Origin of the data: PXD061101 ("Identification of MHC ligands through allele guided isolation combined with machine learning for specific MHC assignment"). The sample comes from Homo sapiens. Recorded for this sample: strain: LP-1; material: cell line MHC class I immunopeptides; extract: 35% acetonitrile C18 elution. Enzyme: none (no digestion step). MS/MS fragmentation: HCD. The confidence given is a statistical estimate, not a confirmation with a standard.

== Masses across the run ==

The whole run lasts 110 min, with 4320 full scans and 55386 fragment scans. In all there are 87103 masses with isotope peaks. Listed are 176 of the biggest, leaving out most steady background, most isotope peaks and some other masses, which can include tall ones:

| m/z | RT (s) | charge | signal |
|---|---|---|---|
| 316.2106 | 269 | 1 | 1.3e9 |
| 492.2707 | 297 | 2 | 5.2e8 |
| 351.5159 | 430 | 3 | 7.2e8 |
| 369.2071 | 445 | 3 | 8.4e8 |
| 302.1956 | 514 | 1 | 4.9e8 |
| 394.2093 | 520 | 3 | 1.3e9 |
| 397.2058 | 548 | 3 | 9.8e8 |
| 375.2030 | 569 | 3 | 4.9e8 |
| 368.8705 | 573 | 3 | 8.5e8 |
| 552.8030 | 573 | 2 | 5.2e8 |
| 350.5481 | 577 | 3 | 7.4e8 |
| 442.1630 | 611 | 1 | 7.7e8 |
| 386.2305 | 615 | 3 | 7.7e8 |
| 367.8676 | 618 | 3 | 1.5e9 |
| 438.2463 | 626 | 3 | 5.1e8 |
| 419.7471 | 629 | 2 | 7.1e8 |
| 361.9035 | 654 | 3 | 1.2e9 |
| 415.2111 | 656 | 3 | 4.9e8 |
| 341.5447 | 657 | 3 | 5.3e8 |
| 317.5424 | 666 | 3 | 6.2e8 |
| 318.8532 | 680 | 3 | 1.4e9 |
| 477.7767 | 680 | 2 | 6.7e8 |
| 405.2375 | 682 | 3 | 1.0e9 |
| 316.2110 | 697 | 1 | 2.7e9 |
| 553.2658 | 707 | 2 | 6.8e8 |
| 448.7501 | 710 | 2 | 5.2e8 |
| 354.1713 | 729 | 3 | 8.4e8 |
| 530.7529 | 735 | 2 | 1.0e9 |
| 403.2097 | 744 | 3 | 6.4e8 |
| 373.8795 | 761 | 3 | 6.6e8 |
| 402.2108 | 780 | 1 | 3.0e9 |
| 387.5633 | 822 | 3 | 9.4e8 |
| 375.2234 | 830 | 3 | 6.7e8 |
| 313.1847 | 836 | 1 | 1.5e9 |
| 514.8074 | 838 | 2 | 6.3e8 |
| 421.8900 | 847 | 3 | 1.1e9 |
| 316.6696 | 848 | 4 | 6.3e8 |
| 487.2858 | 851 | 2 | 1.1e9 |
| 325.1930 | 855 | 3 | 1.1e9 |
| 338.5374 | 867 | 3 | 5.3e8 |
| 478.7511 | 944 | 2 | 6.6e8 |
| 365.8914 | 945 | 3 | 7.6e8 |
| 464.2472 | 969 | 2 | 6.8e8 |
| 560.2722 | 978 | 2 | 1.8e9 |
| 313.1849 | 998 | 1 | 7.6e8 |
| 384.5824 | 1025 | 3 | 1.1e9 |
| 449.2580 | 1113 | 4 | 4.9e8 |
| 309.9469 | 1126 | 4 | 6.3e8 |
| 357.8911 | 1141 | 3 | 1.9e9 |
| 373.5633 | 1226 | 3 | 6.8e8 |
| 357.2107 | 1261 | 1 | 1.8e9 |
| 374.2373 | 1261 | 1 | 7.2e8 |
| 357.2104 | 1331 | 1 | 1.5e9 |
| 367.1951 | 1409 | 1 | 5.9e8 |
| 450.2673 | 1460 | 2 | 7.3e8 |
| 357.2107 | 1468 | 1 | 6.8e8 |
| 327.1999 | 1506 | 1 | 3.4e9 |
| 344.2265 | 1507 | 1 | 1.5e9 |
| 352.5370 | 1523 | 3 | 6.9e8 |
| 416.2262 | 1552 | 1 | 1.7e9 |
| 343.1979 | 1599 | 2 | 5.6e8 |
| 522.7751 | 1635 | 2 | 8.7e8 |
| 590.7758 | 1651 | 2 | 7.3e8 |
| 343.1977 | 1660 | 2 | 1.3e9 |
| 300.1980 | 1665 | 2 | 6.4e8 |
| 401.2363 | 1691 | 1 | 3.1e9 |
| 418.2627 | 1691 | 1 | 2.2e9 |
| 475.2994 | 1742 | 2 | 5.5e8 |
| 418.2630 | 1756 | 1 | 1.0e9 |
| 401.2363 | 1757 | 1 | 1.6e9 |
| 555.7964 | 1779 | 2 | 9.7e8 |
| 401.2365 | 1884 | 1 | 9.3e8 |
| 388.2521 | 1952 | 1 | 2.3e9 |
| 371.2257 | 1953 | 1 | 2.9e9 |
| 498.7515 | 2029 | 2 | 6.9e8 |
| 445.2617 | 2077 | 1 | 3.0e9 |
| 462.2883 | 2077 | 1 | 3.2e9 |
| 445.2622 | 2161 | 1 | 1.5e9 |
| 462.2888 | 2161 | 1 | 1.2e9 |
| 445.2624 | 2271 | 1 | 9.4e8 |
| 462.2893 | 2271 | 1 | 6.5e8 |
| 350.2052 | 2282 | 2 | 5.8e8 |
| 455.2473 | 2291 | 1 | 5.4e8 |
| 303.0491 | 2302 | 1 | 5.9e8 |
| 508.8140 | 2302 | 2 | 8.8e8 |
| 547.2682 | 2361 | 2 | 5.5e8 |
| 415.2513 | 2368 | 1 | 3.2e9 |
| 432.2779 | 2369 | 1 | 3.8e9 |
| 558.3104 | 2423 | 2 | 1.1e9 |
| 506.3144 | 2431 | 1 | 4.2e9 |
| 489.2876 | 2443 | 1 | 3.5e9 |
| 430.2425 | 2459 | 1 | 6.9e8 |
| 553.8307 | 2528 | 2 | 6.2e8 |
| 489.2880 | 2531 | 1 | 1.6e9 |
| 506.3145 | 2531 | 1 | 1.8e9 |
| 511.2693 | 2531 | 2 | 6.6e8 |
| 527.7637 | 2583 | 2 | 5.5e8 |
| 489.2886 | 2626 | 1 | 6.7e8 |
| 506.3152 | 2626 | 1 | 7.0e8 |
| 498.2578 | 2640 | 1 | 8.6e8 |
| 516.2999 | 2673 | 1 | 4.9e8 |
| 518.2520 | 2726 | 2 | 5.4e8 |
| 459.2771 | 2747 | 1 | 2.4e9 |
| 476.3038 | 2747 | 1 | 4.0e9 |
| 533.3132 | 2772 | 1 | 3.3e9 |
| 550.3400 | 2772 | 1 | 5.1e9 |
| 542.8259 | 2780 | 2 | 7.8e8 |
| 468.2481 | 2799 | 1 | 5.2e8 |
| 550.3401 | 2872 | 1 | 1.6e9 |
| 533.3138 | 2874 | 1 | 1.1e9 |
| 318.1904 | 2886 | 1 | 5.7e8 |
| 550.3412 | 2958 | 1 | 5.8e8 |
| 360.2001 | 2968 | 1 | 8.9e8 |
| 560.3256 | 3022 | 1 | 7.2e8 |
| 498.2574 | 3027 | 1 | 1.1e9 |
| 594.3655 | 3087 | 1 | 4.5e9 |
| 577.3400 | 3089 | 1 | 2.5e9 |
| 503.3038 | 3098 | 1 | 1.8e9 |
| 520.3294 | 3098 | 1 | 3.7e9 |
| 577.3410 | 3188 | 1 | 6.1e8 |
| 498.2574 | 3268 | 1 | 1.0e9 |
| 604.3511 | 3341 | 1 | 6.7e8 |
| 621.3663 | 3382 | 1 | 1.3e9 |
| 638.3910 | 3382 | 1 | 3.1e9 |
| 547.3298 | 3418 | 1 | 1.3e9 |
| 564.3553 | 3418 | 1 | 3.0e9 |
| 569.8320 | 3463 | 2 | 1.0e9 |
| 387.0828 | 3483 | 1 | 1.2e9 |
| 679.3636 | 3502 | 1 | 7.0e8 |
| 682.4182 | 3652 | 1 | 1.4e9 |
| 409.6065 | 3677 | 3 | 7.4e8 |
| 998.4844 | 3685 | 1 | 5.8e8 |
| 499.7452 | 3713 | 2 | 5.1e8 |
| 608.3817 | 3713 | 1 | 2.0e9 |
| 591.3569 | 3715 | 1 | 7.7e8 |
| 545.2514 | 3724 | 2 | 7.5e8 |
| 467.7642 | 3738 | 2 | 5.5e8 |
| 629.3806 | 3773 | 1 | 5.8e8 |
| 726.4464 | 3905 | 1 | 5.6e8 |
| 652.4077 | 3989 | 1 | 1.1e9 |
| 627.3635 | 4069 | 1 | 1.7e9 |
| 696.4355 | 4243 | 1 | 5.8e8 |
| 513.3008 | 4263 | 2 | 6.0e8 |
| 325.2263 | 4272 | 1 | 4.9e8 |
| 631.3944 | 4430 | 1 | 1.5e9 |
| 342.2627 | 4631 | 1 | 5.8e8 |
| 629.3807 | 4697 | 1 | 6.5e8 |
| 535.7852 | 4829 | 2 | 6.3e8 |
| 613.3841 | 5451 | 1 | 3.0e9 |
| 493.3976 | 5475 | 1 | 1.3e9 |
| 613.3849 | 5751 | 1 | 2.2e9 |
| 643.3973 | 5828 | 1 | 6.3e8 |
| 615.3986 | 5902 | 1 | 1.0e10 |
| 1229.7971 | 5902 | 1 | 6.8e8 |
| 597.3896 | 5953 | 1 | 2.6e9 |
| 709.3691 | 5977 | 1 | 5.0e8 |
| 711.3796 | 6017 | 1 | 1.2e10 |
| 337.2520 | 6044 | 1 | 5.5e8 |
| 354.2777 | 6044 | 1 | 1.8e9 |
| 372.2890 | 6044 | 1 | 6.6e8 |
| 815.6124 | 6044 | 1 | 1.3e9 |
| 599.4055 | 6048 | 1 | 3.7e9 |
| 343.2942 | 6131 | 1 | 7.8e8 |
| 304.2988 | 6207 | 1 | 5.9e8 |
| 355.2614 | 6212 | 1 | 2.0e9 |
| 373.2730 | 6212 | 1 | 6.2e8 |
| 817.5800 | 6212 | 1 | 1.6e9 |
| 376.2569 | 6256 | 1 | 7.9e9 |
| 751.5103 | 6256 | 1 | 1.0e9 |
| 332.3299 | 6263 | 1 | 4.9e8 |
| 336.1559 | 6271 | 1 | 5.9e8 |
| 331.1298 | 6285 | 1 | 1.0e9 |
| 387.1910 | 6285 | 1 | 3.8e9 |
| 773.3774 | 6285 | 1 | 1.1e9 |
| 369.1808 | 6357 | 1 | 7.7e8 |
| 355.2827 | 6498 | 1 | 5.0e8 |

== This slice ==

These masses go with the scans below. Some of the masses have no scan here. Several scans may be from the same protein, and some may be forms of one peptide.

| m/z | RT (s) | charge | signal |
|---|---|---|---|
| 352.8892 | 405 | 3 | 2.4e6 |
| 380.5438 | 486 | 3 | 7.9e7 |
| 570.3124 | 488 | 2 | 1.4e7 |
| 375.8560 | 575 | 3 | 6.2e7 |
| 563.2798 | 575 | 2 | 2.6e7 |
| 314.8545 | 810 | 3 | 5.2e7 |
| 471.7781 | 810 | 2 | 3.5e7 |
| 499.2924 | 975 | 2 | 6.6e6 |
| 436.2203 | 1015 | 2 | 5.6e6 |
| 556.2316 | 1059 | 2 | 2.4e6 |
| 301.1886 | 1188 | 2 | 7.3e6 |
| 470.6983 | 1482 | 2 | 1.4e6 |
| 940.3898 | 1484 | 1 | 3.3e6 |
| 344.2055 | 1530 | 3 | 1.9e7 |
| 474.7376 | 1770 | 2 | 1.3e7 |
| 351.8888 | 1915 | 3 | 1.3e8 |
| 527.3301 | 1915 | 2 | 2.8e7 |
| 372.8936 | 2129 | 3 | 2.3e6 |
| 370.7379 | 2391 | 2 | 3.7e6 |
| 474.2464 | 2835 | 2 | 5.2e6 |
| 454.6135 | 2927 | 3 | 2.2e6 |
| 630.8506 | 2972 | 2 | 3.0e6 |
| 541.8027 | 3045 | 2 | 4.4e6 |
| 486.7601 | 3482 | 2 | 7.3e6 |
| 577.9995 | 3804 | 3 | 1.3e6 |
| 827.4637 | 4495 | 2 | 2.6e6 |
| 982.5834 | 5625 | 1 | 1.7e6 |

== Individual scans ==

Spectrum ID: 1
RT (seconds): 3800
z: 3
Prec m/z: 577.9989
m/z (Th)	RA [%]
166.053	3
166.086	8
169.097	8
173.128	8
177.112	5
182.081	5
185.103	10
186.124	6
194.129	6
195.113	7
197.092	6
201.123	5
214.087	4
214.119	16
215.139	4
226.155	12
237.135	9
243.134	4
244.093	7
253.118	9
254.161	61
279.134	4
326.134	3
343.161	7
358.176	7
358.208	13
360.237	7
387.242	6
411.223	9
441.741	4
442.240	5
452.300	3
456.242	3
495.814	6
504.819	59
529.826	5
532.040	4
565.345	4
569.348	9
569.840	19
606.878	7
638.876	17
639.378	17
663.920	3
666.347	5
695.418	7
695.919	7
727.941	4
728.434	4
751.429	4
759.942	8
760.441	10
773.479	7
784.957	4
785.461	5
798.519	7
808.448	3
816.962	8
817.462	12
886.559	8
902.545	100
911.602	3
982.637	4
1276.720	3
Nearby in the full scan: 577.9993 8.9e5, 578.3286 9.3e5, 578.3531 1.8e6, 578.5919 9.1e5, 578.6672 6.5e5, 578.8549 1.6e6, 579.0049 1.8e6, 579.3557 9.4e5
Identified fragments:
| m/z | ion |
|---|---|
| 358.208 | y3+ |
| 798.519 | y7+ |
| 911.602 | y8+ |
| 982.637 | y9+ |
| 565.345 | y10++ |
| 638.876 | y11++ |
| 695.418 | y12++ |
| 759.942 | y13++ |
| 816.962 | y14++ |
| 214.119 | b2+ |
| 343.161 | b3+ |
| 456.242 | b4+ |
| 606.878 | y11-CH4SO++ |
| 727.941 | y13-CH4SO++ |
| 751.429 | y13-NH3++ |
| 784.957 | y14-CH4SO++ |
| 808.448 | y14-NH3++ |
| 197.092 | b2-NH3+ |
| 326.134 | b3-NH3+ |
| 186.124 | a2+ |
| 639.378 | y11++ isotope |
| 695.919 | y12++ isotope |
| 760.441 | y13++ isotope |
| 785.461 | y14-CH4SO++ isotope |
| 817.462 | y14++ isotope |
Proposed peptide: VNEIFM(ox)AIAKKLPKN
Match probability: 99%
Alternatives: none
Protein: Ras-related protein Rab-5C (RAB5C, P51148) (or a close relative)

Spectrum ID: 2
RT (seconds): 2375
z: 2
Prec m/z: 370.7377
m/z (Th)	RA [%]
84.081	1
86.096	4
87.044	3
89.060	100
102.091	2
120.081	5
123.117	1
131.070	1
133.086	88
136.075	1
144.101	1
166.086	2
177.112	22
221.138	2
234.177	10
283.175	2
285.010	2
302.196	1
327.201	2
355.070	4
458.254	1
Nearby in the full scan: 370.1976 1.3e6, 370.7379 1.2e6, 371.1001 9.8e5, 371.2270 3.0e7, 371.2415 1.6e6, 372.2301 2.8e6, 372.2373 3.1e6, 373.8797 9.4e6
Identified fragments: none made
Proposed peptide: none found

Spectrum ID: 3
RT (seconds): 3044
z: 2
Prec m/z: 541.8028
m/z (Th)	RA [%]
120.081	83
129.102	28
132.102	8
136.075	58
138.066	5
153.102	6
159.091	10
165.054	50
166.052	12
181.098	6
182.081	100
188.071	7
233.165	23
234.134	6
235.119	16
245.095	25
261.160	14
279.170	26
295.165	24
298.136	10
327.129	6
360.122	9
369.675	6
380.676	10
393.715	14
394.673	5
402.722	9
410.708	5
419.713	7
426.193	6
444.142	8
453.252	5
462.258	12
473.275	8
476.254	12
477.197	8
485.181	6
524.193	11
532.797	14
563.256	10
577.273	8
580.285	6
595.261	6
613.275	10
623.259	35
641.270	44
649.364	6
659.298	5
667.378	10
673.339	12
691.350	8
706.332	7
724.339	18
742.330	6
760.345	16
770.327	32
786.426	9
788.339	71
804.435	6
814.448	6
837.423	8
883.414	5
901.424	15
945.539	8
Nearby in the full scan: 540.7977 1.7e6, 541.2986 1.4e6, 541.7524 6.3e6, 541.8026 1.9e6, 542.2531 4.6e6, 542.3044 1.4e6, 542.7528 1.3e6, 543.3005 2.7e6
Identified fragments:
| m/z | ion |
|---|---|
| 132.102 | y1+ |
| 279.170 | y2+ |
| 945.539 | y8+ |
| 473.275 | y8++ |
| 235.119 | b2+ |
| 563.256 | b5+ |
| 691.350 | b6+ |
| 804.435 | b7+ |
| 402.722 | b7++ |
| 476.254 | b8++ |
| 261.160 | y2-H2O+ |
| 673.339 | b6-H2O+ |
| 786.426 | b7-H2O+ |
| 393.715 | b7-H2O++ |
| 532.797 | prec-H2O++ |
| 327.129 | int(PDN) |
| 667.378 | int(PDNVKL) |
| 120.081 | F immonium |
Proposed peptide: HPDNVKLFL
Match probability: 99%
Alternatives: none
Protein: Cyclin-dependent kinase 14 (CDK14, O94921)

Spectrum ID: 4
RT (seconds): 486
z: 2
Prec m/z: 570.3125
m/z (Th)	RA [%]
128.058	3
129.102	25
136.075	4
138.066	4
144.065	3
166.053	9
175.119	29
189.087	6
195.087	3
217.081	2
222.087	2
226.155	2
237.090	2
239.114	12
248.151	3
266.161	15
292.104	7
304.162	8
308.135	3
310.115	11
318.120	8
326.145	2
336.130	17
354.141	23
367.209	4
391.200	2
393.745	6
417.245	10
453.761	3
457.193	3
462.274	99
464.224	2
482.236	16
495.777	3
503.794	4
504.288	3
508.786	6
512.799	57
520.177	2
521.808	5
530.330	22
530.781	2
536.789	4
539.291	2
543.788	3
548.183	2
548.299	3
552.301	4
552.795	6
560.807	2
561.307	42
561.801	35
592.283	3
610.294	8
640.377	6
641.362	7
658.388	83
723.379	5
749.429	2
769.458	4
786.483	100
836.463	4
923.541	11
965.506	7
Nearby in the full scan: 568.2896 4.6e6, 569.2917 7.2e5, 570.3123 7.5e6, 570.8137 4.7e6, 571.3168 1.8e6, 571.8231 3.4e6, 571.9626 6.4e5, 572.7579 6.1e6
Identified fragments:
| m/z | ion |
|---|---|
| 175.119 | y1+ |
| 304.162 | y2+ |
| 417.245 | y3+ |
| 530.330 | y4+ |
| 658.388 | y5+ |
| 786.483 | y6+ |
| 393.745 | y6++ |
| 923.541 | y7+ |
| 462.274 | y7++ |
| 512.799 | y8++ |
| 217.081 | b2+ |
| 354.141 | b3+ |
| 482.236 | b4+ |
| 610.294 | b5+ |
| 723.379 | b6+ |
| 836.463 | b7+ |
| 965.506 | b8+ |
| 640.377 | y5-H2O+ |
| 641.362 | y5-NH3+ |
| 769.458 | y6-NH3+ |
| 453.761 | y7-NH3++ |
| 503.794 | y8-H2O++ |
| 504.288 | y8-NH3++ |
| 336.130 | b3-H2O+ |
| 464.224 | b4-H2O+ |
| 592.283 | b5-H2O+ |
| 189.087 | a2+ |
| 326.145 | a3+ |
| 561.307 | prec-H2O++ |
| 561.801 | prec-NH3++ |
| 239.114 | int(TH) |
| 266.161 | int(HK) |
| 367.209 | int(THK) |
Proposed peptide: DTHKQLLER
Match probability: 99%
Alternatives: none
Protein: Bifunctional 3'-phosphoadenosine 5'-phosphosulfate synthase 1 (PAPSS1, O43252)

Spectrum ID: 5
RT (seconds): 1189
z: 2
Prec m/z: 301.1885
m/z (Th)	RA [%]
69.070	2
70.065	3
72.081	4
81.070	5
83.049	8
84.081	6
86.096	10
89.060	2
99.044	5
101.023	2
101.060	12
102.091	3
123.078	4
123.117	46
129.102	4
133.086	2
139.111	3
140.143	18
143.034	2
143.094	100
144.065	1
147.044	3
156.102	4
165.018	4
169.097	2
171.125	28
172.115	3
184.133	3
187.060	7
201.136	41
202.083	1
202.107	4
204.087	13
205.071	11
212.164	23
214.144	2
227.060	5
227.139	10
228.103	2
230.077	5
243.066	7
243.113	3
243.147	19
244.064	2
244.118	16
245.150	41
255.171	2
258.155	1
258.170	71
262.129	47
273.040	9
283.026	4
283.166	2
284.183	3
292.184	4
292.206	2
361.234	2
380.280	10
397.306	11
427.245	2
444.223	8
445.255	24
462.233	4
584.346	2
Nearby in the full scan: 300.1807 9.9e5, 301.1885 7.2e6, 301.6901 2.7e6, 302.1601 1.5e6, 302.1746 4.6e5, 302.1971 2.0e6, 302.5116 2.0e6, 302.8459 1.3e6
Identified fragments: none made
Proposed peptide: none found

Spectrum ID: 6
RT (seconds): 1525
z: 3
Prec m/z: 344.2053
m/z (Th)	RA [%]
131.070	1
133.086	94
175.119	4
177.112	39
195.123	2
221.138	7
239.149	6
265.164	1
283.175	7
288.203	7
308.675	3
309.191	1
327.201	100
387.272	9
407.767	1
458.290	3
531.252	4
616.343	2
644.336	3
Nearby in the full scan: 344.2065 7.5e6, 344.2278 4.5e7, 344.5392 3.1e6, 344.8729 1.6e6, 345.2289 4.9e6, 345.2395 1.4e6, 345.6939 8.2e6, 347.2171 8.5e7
Identified fragments:
| m/z | ion |
|---|---|
| 175.119 | y1+ |
| 288.203 | y2+ |
| 387.272 | y3+ |
| 407.767 | y7++ |
| 458.290 | y8++ |
| 531.252 | b5+ |
| 644.336 | b6+ |
| 616.343 | a6+ |
Proposed peptide: DTRTGLVLR
Match probability: 90%
Alternatives: none
Protein: WD repeat-containing protein 81 (WDR81, Q562E7)

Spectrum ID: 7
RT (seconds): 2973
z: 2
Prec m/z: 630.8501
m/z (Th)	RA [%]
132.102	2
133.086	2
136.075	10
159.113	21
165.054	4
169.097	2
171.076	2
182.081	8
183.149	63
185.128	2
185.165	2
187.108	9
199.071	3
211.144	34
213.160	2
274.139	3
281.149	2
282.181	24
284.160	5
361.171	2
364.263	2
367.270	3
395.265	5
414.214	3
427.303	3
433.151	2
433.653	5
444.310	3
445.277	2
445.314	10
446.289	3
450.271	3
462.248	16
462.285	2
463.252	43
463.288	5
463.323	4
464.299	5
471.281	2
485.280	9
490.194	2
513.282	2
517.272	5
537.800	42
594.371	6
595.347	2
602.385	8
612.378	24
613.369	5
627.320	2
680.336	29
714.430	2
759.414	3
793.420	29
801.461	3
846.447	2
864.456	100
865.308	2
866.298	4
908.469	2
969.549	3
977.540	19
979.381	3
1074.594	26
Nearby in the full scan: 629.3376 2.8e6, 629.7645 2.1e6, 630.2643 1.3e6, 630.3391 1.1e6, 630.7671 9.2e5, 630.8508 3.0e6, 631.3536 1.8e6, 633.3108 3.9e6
Identified fragments:
| m/z | ion |
|---|---|
| 274.139 | y3+ |
| 361.171 | y4+ |
| 517.272 | y5+ |
| 680.336 | y6+ |
| 793.420 | y7+ |
| 864.456 | y8+ |
| 977.540 | y9+ |
| 1074.594 | y10+ |
| 537.800 | y10++ |
| 187.108 | b2+ |
| 284.160 | b3+ |
| 846.447 | y8-H2O+ |
| 169.097 | b2-H2O+ |
| 450.271 | b5-H2O+ |
| 969.549 | b9-H2O+ |
| 485.280 | b9-H2O++ |
| 159.113 | a2+ |
| 183.149 | int(PI-CO) |
| 185.128 | int(IA) |
| 211.144 | int(PI) |
| 282.181 | int(PIA) |
| 395.265 | int(PIAI) |
| 714.430 | int(PIAIYR) |
| 136.075 | Y immonium |
Proposed peptide: SVPIAIYRSPAS
Match probability: 99%
Alternatives: none
Protein: Neurexin-1-beta (NRXN1, P58400)

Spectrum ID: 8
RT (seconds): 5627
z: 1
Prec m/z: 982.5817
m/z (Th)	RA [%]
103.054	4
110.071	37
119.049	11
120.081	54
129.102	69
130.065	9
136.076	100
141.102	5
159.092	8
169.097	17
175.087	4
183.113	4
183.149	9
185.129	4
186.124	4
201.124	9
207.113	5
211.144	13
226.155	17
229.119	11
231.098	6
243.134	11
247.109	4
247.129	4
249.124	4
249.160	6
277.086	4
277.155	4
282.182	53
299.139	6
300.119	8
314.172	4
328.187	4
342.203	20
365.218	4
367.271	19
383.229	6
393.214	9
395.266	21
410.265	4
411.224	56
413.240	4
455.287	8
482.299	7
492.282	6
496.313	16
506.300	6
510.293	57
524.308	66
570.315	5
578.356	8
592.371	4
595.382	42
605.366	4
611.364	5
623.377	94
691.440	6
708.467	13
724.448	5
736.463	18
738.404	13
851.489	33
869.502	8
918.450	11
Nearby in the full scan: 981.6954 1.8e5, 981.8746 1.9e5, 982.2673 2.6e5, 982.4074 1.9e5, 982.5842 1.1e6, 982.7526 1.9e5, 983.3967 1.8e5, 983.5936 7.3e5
Identified fragments:
| m/z | ion |
|---|---|
| 247.129 | y2+ |
| 869.502 | y8+ |
| 211.144 | b2+ |
| 282.182 | b3+ |
| 395.266 | b4+ |
| 524.308 | b5+ |
| 623.377 | b6+ |
| 736.463 | b7+ |
| 851.489 | b8+ |
| 229.119 | y2-H2O+ |
| 342.203 | y3-H2O+ |
| 570.315 | y5-H2O+ |
| 506.300 | b5-H2O+ |
| 605.366 | b6-H2O+ |
| 183.149 | a2+ |
| 367.271 | a4+ |
| 496.313 | a5+ |
| 595.382 | a6+ |
| 708.467 | a7+ |
| 314.172 | int(ALE) |
| 328.187 | int(VLD) |
| 411.224 | int(PALE) |
| 413.240 | int(ALEV) |
| 455.287 | int(LEVL) |
| 510.293 | int(PALEV) |
Proposed peptide: LPALEVLDL
Match probability: 99%
Alternatives: none
Protein: Ras suppressor protein 1 (RSU1, Q15404)

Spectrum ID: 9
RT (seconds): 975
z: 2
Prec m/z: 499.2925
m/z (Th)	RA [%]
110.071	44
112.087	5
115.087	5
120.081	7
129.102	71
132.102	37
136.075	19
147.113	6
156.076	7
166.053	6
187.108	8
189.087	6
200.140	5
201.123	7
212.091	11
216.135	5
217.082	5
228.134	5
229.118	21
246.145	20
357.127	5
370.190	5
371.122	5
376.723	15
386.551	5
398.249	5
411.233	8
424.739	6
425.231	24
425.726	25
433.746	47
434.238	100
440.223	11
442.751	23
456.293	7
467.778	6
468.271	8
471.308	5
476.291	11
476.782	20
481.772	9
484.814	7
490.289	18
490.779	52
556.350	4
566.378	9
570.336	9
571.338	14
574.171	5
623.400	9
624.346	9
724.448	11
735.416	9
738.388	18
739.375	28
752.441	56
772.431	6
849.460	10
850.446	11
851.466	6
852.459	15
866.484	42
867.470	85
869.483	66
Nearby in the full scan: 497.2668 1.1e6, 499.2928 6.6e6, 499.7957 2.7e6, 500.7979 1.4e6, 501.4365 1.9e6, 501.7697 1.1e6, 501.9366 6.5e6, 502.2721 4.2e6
Identified fragments:
| m/z | ion |
|---|---|
| 132.102 | y1+ |
| 246.145 | y2+ |
| 772.431 | y7+ |
| 869.483 | y8+ |
| 566.378 | b5+ |
| 623.400 | b6+ |
| 752.441 | b7+ |
| 376.723 | b7++ |
| 866.484 | b8+ |
| 433.746 | b8++ |
| 228.134 | y2-H2O+ |
| 229.118 | y2-NH3+ |
| 851.466 | y8-H2O+ |
| 852.459 | y8-NH3+ |
| 735.416 | b7-NH3+ |
| 849.460 | b8-NH3+ |
| 424.739 | b8-H2O++ |
| 425.231 | b8-NH3++ |
| 724.448 | a7+ |
| 490.289 | prec-H2O++ |
| 490.779 | prec-NH3++ |
| 398.249 | int(RLAG) |
| 624.346 | int(PRLAGE) |
| 112.087 | R-NH3 immonium |
Proposed peptide: KPRLAGENL
Match probability: 99%
Alternatives: none
Protein: DDB1- and CUL4-associated factor 12 (DCAF12, Q5T6F0)

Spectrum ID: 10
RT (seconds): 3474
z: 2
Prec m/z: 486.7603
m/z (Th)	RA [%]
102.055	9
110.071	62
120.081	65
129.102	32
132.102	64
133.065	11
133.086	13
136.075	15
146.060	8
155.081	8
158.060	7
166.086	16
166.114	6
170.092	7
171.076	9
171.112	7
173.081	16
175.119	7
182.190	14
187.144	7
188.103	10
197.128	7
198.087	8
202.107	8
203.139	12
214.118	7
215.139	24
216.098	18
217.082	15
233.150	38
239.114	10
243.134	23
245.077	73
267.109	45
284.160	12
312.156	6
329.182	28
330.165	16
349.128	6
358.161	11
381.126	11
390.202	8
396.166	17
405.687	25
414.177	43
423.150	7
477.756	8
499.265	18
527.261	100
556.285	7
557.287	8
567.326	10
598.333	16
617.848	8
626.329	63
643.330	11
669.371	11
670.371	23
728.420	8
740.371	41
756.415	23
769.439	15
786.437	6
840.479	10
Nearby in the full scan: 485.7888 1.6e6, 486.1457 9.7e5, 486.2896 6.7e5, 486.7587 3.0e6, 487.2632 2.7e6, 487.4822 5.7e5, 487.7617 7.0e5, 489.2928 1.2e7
Identified fragments:
| m/z | ion |
|---|---|
| 132.102 | y1+ |
| 233.150 | y2+ |
| 267.109 | b2+ |
| 414.177 | b3+ |
| 527.261 | b4+ |
| 626.329 | b5+ |
| 740.371 | b6+ |
| 215.139 | y2-H2O+ |
| 329.182 | y3-H2O+ |
| 330.165 | y3-NH3+ |
| 396.166 | b3-H2O+ |
| 239.114 | a2+ |
| 499.265 | a4+ |
| 598.333 | a5+ |
| 477.756 | prec-H2O++ |
| 188.103 | int(NT-CO) |
| 198.087 | int(NT-H2O) |
| 214.118 | int(VN) |
| 216.098 | int(NT) |
| 390.202 | int(EFL) |
| 102.055 | E immonium |
| 110.071 | H immonium |
| 120.081 | F immonium |
Proposed peptide: HEFLVNTL
Match probability: 95%
Alternatives: none
Protein: R3H domain-containing protein 1 (R3HDM1, Q15032) (or a close relative)

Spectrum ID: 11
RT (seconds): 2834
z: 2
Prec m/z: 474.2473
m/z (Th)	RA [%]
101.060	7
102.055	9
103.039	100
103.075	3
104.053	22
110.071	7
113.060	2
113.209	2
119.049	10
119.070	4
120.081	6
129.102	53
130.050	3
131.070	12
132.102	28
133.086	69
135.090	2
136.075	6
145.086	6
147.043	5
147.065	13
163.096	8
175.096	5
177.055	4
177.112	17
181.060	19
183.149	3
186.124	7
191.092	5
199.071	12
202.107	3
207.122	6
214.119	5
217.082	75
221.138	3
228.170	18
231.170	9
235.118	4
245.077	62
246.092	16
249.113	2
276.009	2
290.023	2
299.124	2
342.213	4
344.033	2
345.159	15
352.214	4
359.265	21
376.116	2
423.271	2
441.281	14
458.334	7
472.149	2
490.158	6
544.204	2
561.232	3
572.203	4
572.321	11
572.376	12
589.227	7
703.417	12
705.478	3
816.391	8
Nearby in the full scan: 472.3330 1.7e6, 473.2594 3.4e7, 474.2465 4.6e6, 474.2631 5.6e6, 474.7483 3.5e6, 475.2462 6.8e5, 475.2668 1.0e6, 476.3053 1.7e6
Identified fragments:
| m/z | ion |
|---|---|
| 132.102 | y1+ |
| 231.170 | y2+ |
| 359.265 | y3+ |
| 458.334 | y4+ |
| 572.376 | y5+ |
| 703.417 | y6+ |
| 352.214 | y6++ |
| 245.077 | b2+ |
| 376.116 | b3+ |
| 490.158 | b4+ |
| 589.227 | b5+ |
| 816.391 | b7+ |
| 472.149 | b4-H2O+ |
| 572.203 | b5-NH3+ |
| 217.082 | a2+ |
| 561.232 | a5+ |
| 342.213 | int(NVK) |
| 345.159 | int(MNV) |
| 441.281 | int(NVKV) |
| 102.055 | E immonium |
| 104.053 | M immonium |
Proposed peptide: DEMNVKVL
Match probability: 99%
Alternatives: none
Protein: Myosin light polypeptide 6 (MYL6, P60660)

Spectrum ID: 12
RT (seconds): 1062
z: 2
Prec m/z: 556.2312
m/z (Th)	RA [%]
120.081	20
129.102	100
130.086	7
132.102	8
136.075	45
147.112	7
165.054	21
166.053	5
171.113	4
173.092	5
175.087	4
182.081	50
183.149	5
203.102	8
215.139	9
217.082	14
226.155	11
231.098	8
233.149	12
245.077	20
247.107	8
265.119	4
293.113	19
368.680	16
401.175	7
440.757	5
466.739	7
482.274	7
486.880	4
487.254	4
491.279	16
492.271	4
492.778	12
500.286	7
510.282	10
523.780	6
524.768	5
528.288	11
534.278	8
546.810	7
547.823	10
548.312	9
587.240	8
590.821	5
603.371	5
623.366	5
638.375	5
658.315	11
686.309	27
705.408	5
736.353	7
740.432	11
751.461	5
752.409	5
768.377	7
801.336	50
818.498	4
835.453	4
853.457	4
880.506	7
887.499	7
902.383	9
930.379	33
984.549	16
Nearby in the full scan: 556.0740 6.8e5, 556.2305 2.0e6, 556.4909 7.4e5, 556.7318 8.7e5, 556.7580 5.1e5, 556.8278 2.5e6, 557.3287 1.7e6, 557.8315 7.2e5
Identified fragments:
| m/z | ion |
|---|---|
| 182.081 | y1+ |
| 245.077 | b2+ |
| 401.175 | b3+ |
| 587.240 | b5+ |
| 686.309 | b6+ |
| 801.336 | b7+ |
| 930.379 | b8+ |
| 293.113 | y2-H2O+ |
| 217.082 | a2+ |
| 658.315 | a6+ |
| 902.383 | a8+ |
| 136.075 | Y immonium |
Proposed peptide: DEREGVDEY
Match probability: 99%
Alternatives: none
Protein: Anion exchange protein 2 (SLC4A2, P04920)
Apparently also in the isolation window: KPFHKIETL [z=2] - y1+ 132.102, b2+ 226.155, y2+ 233.149, b4+ 510.282, y5+ 603.371, b5+ 638.375, y6+ 740.432, b6+ 751.461, b7+ 880.506, y7+ 887.499, y8+ 984.549

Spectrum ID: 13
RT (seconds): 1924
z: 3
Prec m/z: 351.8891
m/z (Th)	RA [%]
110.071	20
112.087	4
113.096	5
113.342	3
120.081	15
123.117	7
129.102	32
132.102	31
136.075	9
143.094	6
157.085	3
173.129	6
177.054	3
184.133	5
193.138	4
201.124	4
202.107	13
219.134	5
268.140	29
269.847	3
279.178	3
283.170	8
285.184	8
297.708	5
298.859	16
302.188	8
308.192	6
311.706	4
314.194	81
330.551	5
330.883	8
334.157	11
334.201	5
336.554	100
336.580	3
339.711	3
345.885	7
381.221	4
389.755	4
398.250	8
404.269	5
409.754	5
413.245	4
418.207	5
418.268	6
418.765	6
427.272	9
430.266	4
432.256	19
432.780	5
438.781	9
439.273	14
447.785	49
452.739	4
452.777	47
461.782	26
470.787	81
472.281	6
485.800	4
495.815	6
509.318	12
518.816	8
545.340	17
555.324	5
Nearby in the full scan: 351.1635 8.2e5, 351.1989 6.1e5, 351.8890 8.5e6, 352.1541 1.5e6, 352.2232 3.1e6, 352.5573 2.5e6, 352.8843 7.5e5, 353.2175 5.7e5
Identified fragments:
| m/z | ion |
|---|---|
| 132.102 | y1+ |
| 219.134 | y2+ |
| 545.340 | y5+ |
| 381.221 | b3+ |
| 509.318 | b4+ |
| 389.755 | b6++ |
| 418.268 | b7++ |
| 461.782 | b8++ |
| 201.124 | y2-H2O+ |
| 409.754 | b7-NH3++ |
| 452.777 | b8-H2O++ |
| 345.885 | prec-H2O+++ |
| 112.087 | R-NH3 immonium |
Proposed peptide: (pyro)-QLRKRLGSL
Match probability: 85%
Alternatives: none
Protein: Probable G-protein coupled receptor 150 (GPR150, Q8NGU9)

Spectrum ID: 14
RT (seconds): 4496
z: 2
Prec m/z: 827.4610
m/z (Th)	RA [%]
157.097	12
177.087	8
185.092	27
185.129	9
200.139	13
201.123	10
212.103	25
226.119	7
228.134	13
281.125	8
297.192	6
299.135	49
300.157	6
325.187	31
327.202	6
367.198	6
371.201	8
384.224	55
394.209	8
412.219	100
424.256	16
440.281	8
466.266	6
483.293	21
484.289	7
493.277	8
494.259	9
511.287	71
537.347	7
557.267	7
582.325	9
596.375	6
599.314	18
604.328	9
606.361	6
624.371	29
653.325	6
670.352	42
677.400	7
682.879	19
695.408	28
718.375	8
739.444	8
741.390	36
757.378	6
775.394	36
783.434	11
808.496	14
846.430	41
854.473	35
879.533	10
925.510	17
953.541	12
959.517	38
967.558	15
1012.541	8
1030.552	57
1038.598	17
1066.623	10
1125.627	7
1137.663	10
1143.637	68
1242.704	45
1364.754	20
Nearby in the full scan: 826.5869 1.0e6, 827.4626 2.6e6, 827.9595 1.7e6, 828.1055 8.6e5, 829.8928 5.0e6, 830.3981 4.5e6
Identified fragments:
| m/z | ion |
|---|---|
| 177.087 | y2+ |
| 604.328 | y6+ |
| 718.375 | y7+ |
| 775.394 | y8+ |
| 846.430 | y9+ |
| 959.517 | y10+ |
| 1030.552 | y11+ |
| 1143.637 | y12+ |
| 1242.704 | y13+ |
| 185.092 | b2+ |
| 299.135 | b3+ |
| 412.219 | b4+ |
| 511.287 | b5+ |
| 624.371 | b6+ |
| 695.408 | b7+ |
| 808.496 | b8+ |
| 879.533 | b9+ |
| 1364.754 | b14+ |
| 682.879 | b14++ |
| 757.378 | y8-H2O+ |
| 1012.541 | y11-H2O+ |
| 1125.627 | y12-H2O+ |
| 281.125 | b3-H2O+ |
| 394.209 | b4-H2O+ |
| 493.277 | b5-H2O+ |
| 494.259 | b5-NH3+ |
| 606.361 | b6-H2O+ |
| 677.400 | b7-H2O+ |
| 157.097 | a2+ |
| 384.224 | a4+ |
| 483.293 | a5+ |
| 596.375 | a6+ |
| 185.129 | int(IA) |
| 200.139 | int(KA) |
| 212.103 | int(PN) |
| 228.134 | int(NI) |
| 300.157 | int(ADL) |
| 325.187 | int(PNI) |
| 327.202 | int(NIV) |
| 371.201 | int(AGNK) |
| 424.256 | int(PNIV) |
Proposed peptide: SPNIVIALAGNKADLAS
Match probability: 99%
Alternatives: none
Protein: Ras-related protein Rab-5C (RAB5C, P51148)

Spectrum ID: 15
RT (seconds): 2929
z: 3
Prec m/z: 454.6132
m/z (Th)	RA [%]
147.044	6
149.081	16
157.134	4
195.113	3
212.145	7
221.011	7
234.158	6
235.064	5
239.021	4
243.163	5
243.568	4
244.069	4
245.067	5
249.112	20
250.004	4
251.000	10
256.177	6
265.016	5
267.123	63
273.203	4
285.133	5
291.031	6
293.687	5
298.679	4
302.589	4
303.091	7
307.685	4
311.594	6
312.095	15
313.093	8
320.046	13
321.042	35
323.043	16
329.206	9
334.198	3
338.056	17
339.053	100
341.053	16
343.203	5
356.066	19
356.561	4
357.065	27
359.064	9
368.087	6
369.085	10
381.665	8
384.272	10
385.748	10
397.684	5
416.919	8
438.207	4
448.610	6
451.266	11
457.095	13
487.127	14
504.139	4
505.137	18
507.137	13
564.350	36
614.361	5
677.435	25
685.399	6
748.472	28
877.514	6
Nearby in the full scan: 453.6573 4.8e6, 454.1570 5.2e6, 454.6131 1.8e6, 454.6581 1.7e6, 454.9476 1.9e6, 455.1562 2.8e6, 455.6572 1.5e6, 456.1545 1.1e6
Identified fragments:
| m/z | ion |
|---|---|
| 451.266 | y3+ |
| 564.350 | y4+ |
| 677.435 | y5+ |
| 748.472 | y6+ |
| 877.514 | y7+ |
| 256.177 | b2+ |
| 384.272 | b3+ |
| 243.163 | b4++ |
| 614.361 | b5+ |
| 307.685 | b5++ |
| 685.399 | b6+ |
| 343.203 | b6++ |
| 234.158 | b4-H2O++ |
| 298.679 | b5-H2O++ |
| 334.198 | b6-H2O++ |
| 448.610 | prec-H2O+++ |
Proposed peptide: RVKTEALIRYL
Match probability: 99%
Alternatives: none
Protein: PI-PLC X domain-containing protein 1 (PLCXD1, Q9NUJ7)

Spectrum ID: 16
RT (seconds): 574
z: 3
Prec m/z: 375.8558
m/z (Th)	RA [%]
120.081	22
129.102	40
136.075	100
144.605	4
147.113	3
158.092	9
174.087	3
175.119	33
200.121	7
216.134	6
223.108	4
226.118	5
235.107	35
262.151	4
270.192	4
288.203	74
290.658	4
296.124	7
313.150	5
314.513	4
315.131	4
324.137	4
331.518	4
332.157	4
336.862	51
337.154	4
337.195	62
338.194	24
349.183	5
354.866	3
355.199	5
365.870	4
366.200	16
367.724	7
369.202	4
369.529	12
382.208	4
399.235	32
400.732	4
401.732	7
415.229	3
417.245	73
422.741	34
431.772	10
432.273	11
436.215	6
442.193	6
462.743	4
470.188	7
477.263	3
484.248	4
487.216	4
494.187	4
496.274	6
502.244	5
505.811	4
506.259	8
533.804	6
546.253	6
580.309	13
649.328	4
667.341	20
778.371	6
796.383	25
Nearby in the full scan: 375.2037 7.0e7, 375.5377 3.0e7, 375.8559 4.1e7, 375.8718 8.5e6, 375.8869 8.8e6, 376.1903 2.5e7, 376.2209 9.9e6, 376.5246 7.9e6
Identified fragments:
| m/z | ion |
|---|---|
| 175.119 | y1+ |
| 288.203 | y2+ |
| 144.605 | y2++ |
| 417.245 | y3+ |
| 580.309 | y4+ |
| 290.658 | y4++ |
| 667.341 | y5+ |
| 796.383 | y6+ |
| 462.743 | y7++ |
| 506.259 | y8++ |
| 546.253 | b5+ |
| 158.092 | y1-NH3+ |
| 270.192 | y2-H2O+ |
| 399.235 | y3-H2O+ |
| 200.121 | y3-H2O++ |
| 649.328 | y5-H2O+ |
| 778.371 | y6-H2O+ |
| 313.150 | b3-NH3+ |
| 442.193 | b4-NH3+ |
| 174.087 | a2+ |
| 216.134 | int(SK) |
| 136.075 | Y immonium |
Proposed peptide: NSKESYELR
Match probability: 99%
Alternatives: none
Protein: Large ribosomal subunit protein eL22 (RPL22, P35268)

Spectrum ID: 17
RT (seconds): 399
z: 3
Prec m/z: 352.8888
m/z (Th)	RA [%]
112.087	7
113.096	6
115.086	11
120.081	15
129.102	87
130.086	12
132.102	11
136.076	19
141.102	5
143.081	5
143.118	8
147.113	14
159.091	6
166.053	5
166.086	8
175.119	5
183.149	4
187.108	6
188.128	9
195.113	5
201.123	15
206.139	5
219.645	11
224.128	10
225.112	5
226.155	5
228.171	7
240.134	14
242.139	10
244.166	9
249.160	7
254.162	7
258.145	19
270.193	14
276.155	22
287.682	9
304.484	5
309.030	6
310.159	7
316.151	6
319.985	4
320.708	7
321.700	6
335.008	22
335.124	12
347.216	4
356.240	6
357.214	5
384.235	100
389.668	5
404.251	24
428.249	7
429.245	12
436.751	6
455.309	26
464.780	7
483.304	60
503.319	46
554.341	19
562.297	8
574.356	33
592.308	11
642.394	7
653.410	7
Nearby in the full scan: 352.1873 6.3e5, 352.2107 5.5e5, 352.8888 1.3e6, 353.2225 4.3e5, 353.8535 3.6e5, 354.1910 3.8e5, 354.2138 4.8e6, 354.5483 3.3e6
Identified fragments:
| m/z | ion |
|---|---|
| 147.113 | y1+ |
| 276.155 | y2+ |
| 404.251 | y3+ |
| 503.319 | y4+ |
| 574.356 | y5+ |
| 287.682 | y5++ |
| 270.193 | b2+ |
| 384.235 | b3+ |
| 483.304 | b4+ |
| 554.341 | b5+ |
| 653.410 | b6+ |
| 129.102 | y1-H2O+ |
| 130.086 | y1-NH3+ |
| 258.145 | y2-H2O+ |
| 356.240 | a3+ |
| 455.309 | a4+ |
| 347.216 | prec-NH3+++ |
| 228.171 | int(VK) |
| 357.214 | int(VKE) |
| 428.249 | int(AVKE) |
| 112.087 | R-NH3 immonium |
Proposed peptide: RLNVAVKEK
Match probability: 99%
Alternatives: none
Protein: Centlein (CNTLN, Q9NXG0)

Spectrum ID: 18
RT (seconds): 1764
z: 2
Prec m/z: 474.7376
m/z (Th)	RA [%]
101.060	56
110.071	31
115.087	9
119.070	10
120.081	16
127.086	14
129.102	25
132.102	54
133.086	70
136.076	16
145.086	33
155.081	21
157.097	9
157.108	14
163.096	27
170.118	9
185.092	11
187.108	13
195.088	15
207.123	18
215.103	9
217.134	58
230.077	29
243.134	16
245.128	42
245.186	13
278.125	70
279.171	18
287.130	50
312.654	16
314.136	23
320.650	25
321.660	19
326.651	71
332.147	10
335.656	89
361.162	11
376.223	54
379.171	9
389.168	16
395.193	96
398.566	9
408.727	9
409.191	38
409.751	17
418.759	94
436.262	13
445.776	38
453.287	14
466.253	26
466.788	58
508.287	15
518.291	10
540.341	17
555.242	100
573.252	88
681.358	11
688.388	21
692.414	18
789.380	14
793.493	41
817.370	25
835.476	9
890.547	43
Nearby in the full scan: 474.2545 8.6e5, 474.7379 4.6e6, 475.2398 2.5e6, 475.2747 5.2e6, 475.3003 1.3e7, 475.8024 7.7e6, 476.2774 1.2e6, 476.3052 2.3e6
Identified fragments:
| m/z | ion |
|---|---|
| 132.102 | y1+ |
| 279.171 | y2+ |
| 376.223 | y3+ |
| 195.088 | b2+ |
| 332.147 | b3+ |
| 389.168 | b4+ |
| 573.252 | b6+ |
| 287.130 | b6++ |
| 335.656 | b7++ |
| 817.370 | b8+ |
| 409.191 | b8++ |
| 314.136 | b3-H2O+ |
| 555.242 | b6-H2O+ |
| 278.125 | b6-H2O++ |
| 326.651 | b7-H2O++ |
| 789.380 | a8+ |
| 379.171 | int(HGPS) |
| 110.071 | H immonium |
| 120.081 | F immonium |
Proposed peptide: HGHGPSPFL
Match probability: 99%
Alternatives: none
Protein: DNA polymerase delta catalytic subunit (POLD1, P28340)

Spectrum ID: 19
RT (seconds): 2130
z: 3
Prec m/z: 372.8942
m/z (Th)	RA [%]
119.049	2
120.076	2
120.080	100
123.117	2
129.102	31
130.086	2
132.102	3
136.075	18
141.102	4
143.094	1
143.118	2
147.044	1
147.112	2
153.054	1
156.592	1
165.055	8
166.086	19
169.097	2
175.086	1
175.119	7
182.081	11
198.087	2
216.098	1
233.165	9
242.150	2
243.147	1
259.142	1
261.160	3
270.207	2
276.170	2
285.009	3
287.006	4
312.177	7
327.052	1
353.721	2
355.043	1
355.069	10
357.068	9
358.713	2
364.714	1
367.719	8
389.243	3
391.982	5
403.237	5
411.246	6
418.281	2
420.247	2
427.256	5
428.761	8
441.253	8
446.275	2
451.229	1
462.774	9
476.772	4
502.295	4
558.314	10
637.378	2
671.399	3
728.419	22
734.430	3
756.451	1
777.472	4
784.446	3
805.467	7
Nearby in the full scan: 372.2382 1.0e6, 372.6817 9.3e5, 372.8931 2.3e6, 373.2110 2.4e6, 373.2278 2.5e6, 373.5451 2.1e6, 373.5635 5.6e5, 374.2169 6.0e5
Identified fragments:
| m/z | ion |
|---|---|
| 175.119 | y1+ |
| 312.177 | y2+ |
| 156.592 | y2++ |
| 411.246 | y3+ |
| 558.314 | y4+ |
| 671.399 | y5+ |
| 728.419 | y6+ |
| 364.714 | y6++ |
| 428.761 | y7++ |
| 502.295 | y8++ |
| 261.160 | b2+ |
| 446.275 | b4+ |
| 353.721 | b6++ |
| 420.247 | y7-NH3++ |
| 243.147 | b2-H2O+ |
| 462.774 | b8-H2O++ |
| 233.165 | a2+ |
| 418.281 | a4+ |
| 276.170 | int(FK) |
| 120.080 | F immonium |
Proposed peptide: IFKGIFVHR
Match probability: 99%
Alternatives: none
Protein: Cohesin subunit SA-1 (STAG1, Q8WVM7)

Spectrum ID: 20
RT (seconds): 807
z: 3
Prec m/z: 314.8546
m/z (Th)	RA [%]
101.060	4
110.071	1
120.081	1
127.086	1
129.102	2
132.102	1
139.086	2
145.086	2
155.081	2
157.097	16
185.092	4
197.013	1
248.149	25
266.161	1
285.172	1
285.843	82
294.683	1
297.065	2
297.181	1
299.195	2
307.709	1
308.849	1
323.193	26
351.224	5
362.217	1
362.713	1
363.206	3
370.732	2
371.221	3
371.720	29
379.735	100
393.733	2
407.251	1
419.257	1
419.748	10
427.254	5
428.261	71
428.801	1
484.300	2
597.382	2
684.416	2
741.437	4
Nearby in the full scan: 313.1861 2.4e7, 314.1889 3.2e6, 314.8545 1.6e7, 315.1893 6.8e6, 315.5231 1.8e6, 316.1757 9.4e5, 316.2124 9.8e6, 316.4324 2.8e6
Identified fragments:
| m/z | ion |
|---|---|
| 132.102 | y1+ |
| 307.709 | y5++ |
| 351.224 | y6++ |
| 379.735 | y7++ |
| 428.261 | y8++ |
| 285.843 | y8+++ |
| 185.092 | b2+ |
| 484.300 | y4-NH3+ |
| 597.382 | y5-NH3+ |
| 299.195 | y5-NH3++ |
| 684.416 | y6-NH3+ |
| 741.437 | y7-NH3+ |
| 370.732 | y7-H2O++ |
| 371.221 | y7-NH3++ |
| 419.257 | y8-H2O++ |
| 419.748 | y8-NH3++ |
| 157.097 | a2+ |
| 308.849 | prec-H2O+++ |
| 127.086 | int(PG-CO) |
| 155.081 | int(PG) |
Proposed peptide: SPGSLRRGL
Match probability: 99%
Alternatives: none
Protein: Rho guanine nucleotide exchange factor 26 (ARHGEF26, Q96DR7)

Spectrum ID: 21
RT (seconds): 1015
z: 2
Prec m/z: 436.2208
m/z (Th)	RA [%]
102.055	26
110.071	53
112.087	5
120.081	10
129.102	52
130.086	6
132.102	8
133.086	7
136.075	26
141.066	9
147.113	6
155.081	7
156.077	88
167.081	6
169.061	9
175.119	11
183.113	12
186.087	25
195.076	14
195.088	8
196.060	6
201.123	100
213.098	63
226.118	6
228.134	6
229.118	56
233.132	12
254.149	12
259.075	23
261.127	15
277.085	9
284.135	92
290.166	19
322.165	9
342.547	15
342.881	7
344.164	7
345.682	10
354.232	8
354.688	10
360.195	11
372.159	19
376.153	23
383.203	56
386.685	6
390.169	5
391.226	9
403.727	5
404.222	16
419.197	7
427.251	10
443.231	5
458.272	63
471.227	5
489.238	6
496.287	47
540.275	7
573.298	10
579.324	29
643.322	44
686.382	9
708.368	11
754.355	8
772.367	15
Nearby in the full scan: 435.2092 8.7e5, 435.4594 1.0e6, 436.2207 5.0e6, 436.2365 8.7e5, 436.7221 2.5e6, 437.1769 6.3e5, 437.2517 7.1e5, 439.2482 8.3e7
Identified fragments:
| m/z | ion |
|---|---|
| 156.077 | y1+ |
| 213.098 | y2+ |
| 284.135 | y3+ |
| 383.203 | y4+ |
| 496.287 | y5+ |
| 643.322 | y6+ |
| 322.165 | y6++ |
| 772.367 | y7+ |
| 386.685 | y7++ |
| 229.118 | b2+ |
| 376.153 | b3+ |
| 489.238 | b4+ |
| 195.088 | y2-H2O+ |
| 579.324 | y6-CH4SO+ |
| 290.166 | y6-CH4SO++ |
| 708.368 | y7-CH4SO+ |
| 754.355 | y7-H2O+ |
| 354.688 | y7-CH4SO++ |
| 471.227 | b4-H2O+ |
| 201.123 | a2+ |
| 404.222 | prec-CH4SO++ |
| 228.134 | int(VAG) |
| 233.132 | int(M(ox)L-CO) |
| 259.075 | int(EM(ox)-H2O) |
| 261.127 | int(M(ox)L) |
| 277.085 | int(EM(ox)) |
| 360.195 | int(M(ox)LV) |
| 372.159 | int(EM(ox)L-H2O) |
| 390.169 | int(EM(ox)L) |
| 102.055 | E immonium |
| 110.071 | H immonium |
Proposed peptide: VEM(ox)LVAGH
Match probability: 99%
Alternatives: none
Protein: Myosin light polypeptide 6 (MYL6, P60660)

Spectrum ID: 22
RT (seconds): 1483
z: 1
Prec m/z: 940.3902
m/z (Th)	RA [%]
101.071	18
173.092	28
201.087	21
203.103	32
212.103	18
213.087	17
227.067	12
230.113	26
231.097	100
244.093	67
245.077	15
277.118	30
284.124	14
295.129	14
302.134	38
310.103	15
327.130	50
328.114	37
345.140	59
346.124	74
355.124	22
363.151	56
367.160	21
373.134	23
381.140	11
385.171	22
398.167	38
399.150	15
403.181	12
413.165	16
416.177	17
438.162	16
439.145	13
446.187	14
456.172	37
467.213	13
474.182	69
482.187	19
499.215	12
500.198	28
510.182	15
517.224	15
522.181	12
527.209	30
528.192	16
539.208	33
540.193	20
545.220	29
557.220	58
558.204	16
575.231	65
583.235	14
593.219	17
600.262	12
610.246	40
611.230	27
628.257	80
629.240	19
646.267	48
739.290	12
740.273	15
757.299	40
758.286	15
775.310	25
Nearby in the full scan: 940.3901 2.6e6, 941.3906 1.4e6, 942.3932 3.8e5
Identified fragments:
| m/z | ion |
|---|---|
| 295.129 | y2+ |
| 467.213 | y4+ |
| 231.097 | b2+ |
| 346.124 | b3+ |
| 474.182 | b4+ |
| 575.231 | b5+ |
| 646.267 | b6+ |
| 775.310 | b7+ |
| 277.118 | y2-H2O+ |
| 456.172 | b4-H2O+ |
| 557.220 | b5-H2O+ |
| 558.204 | b5-NH3+ |
| 628.257 | b6-H2O+ |
| 629.240 | b6-NH3+ |
| 757.299 | b7-H2O+ |
| 758.286 | b7-NH3+ |
| 203.103 | a2+ |
| 446.187 | a4+ |
| 284.124 | int(TAE-H2O) |
| 302.134 | int(TAE) |
| 327.130 | int(DQT-H2O) |
| 345.140 | int(DQT) |
| 355.124 | int(EDQ-H2O) |
| 373.134 | int(EDQ) |
| 416.177 | int(DQTA) |
| 101.071 | Q immonium |
Proposed peptide: TEDQTAEF
Match probability: 99%
Alternatives: none
Protein: Myosin light polypeptide 6 (MYL6, P60660)

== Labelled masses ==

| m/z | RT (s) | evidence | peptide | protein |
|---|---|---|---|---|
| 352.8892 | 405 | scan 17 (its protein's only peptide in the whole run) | RLNVAVKEK | CNTLN (rests on one peptide) |
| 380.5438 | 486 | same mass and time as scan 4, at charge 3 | DTHKQLLER | PAPSS1 |
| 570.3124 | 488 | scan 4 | DTHKQLLER | PAPSS1 |
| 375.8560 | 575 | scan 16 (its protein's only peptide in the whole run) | NSKESYELR | RPL22 (rests on one peptide) |
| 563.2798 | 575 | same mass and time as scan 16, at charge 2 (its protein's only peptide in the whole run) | NSKESYELR | RPL22 (rests on one peptide) |
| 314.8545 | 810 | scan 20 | SPGSLRRGL | ARHGEF26 |
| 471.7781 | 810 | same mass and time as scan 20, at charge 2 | SPGSLRRGL | ARHGEF26 |
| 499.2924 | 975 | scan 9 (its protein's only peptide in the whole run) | KPRLAGENL | DCAF12 (rests on one peptide) |
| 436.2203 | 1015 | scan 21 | VEM(ox)LVAGH | MYL6 |
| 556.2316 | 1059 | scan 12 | DEREGVDEY | SLC4A2 |
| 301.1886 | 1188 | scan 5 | unknown | - |
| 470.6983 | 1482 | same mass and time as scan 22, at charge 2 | TEDQTAEF | MYL6 |
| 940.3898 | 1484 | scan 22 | TEDQTAEF | MYL6 |
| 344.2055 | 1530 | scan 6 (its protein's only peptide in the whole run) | DTRTGLVLR | WDR81 (rests on one peptide) |
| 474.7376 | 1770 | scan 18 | HGHGPSPFL | POLD1 |
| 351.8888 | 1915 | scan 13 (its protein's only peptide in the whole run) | (pyro)-QLRKRLGSL | GPR150 (rests on one peptide) |
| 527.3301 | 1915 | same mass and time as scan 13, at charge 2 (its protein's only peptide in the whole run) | (pyro)-QLRKRLGSL | GPR150 (rests on one peptide) |
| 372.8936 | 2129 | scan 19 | IFKGIFVHR | STAG1 |
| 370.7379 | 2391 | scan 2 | unknown | - |
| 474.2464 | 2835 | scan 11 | DEMNVKVL | MYL6 |
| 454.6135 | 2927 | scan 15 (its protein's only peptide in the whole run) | RVKTEALIRYL | PLCXD1 (rests on one peptide) |
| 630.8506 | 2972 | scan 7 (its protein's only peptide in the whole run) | SVPIAIYRSPAS | NRXN1 (rests on one peptide) |
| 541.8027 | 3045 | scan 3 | HPDNVKLFL | CDK14 |
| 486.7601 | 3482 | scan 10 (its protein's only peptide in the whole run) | HEFLVNTL | R3HDM1 (or a close relative) (rests on one peptide) |
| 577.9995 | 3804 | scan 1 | VNEIFM(ox)AIAKKLPKN | RAB5C (or a close relative) |
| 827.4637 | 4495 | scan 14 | SPNIVIALAGNKADLAS | RAB5C |
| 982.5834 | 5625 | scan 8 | LPALEVLDL | RSU1 |

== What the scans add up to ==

- Scans 1 and 14: 2 peptides of Ras-related protein Rab-5C (RAB5C, P51148). These scans cover residues 124-140 and 171-185 of its 216 residues. 1 of the peptides could also come from a close relative.
- Scans 11, 21 and 22: 3 peptides of Myosin light polypeptide 6 (MYL6, P60660). These scans cover residues 5-12, 58-65 and 125-132 of its 151 residues.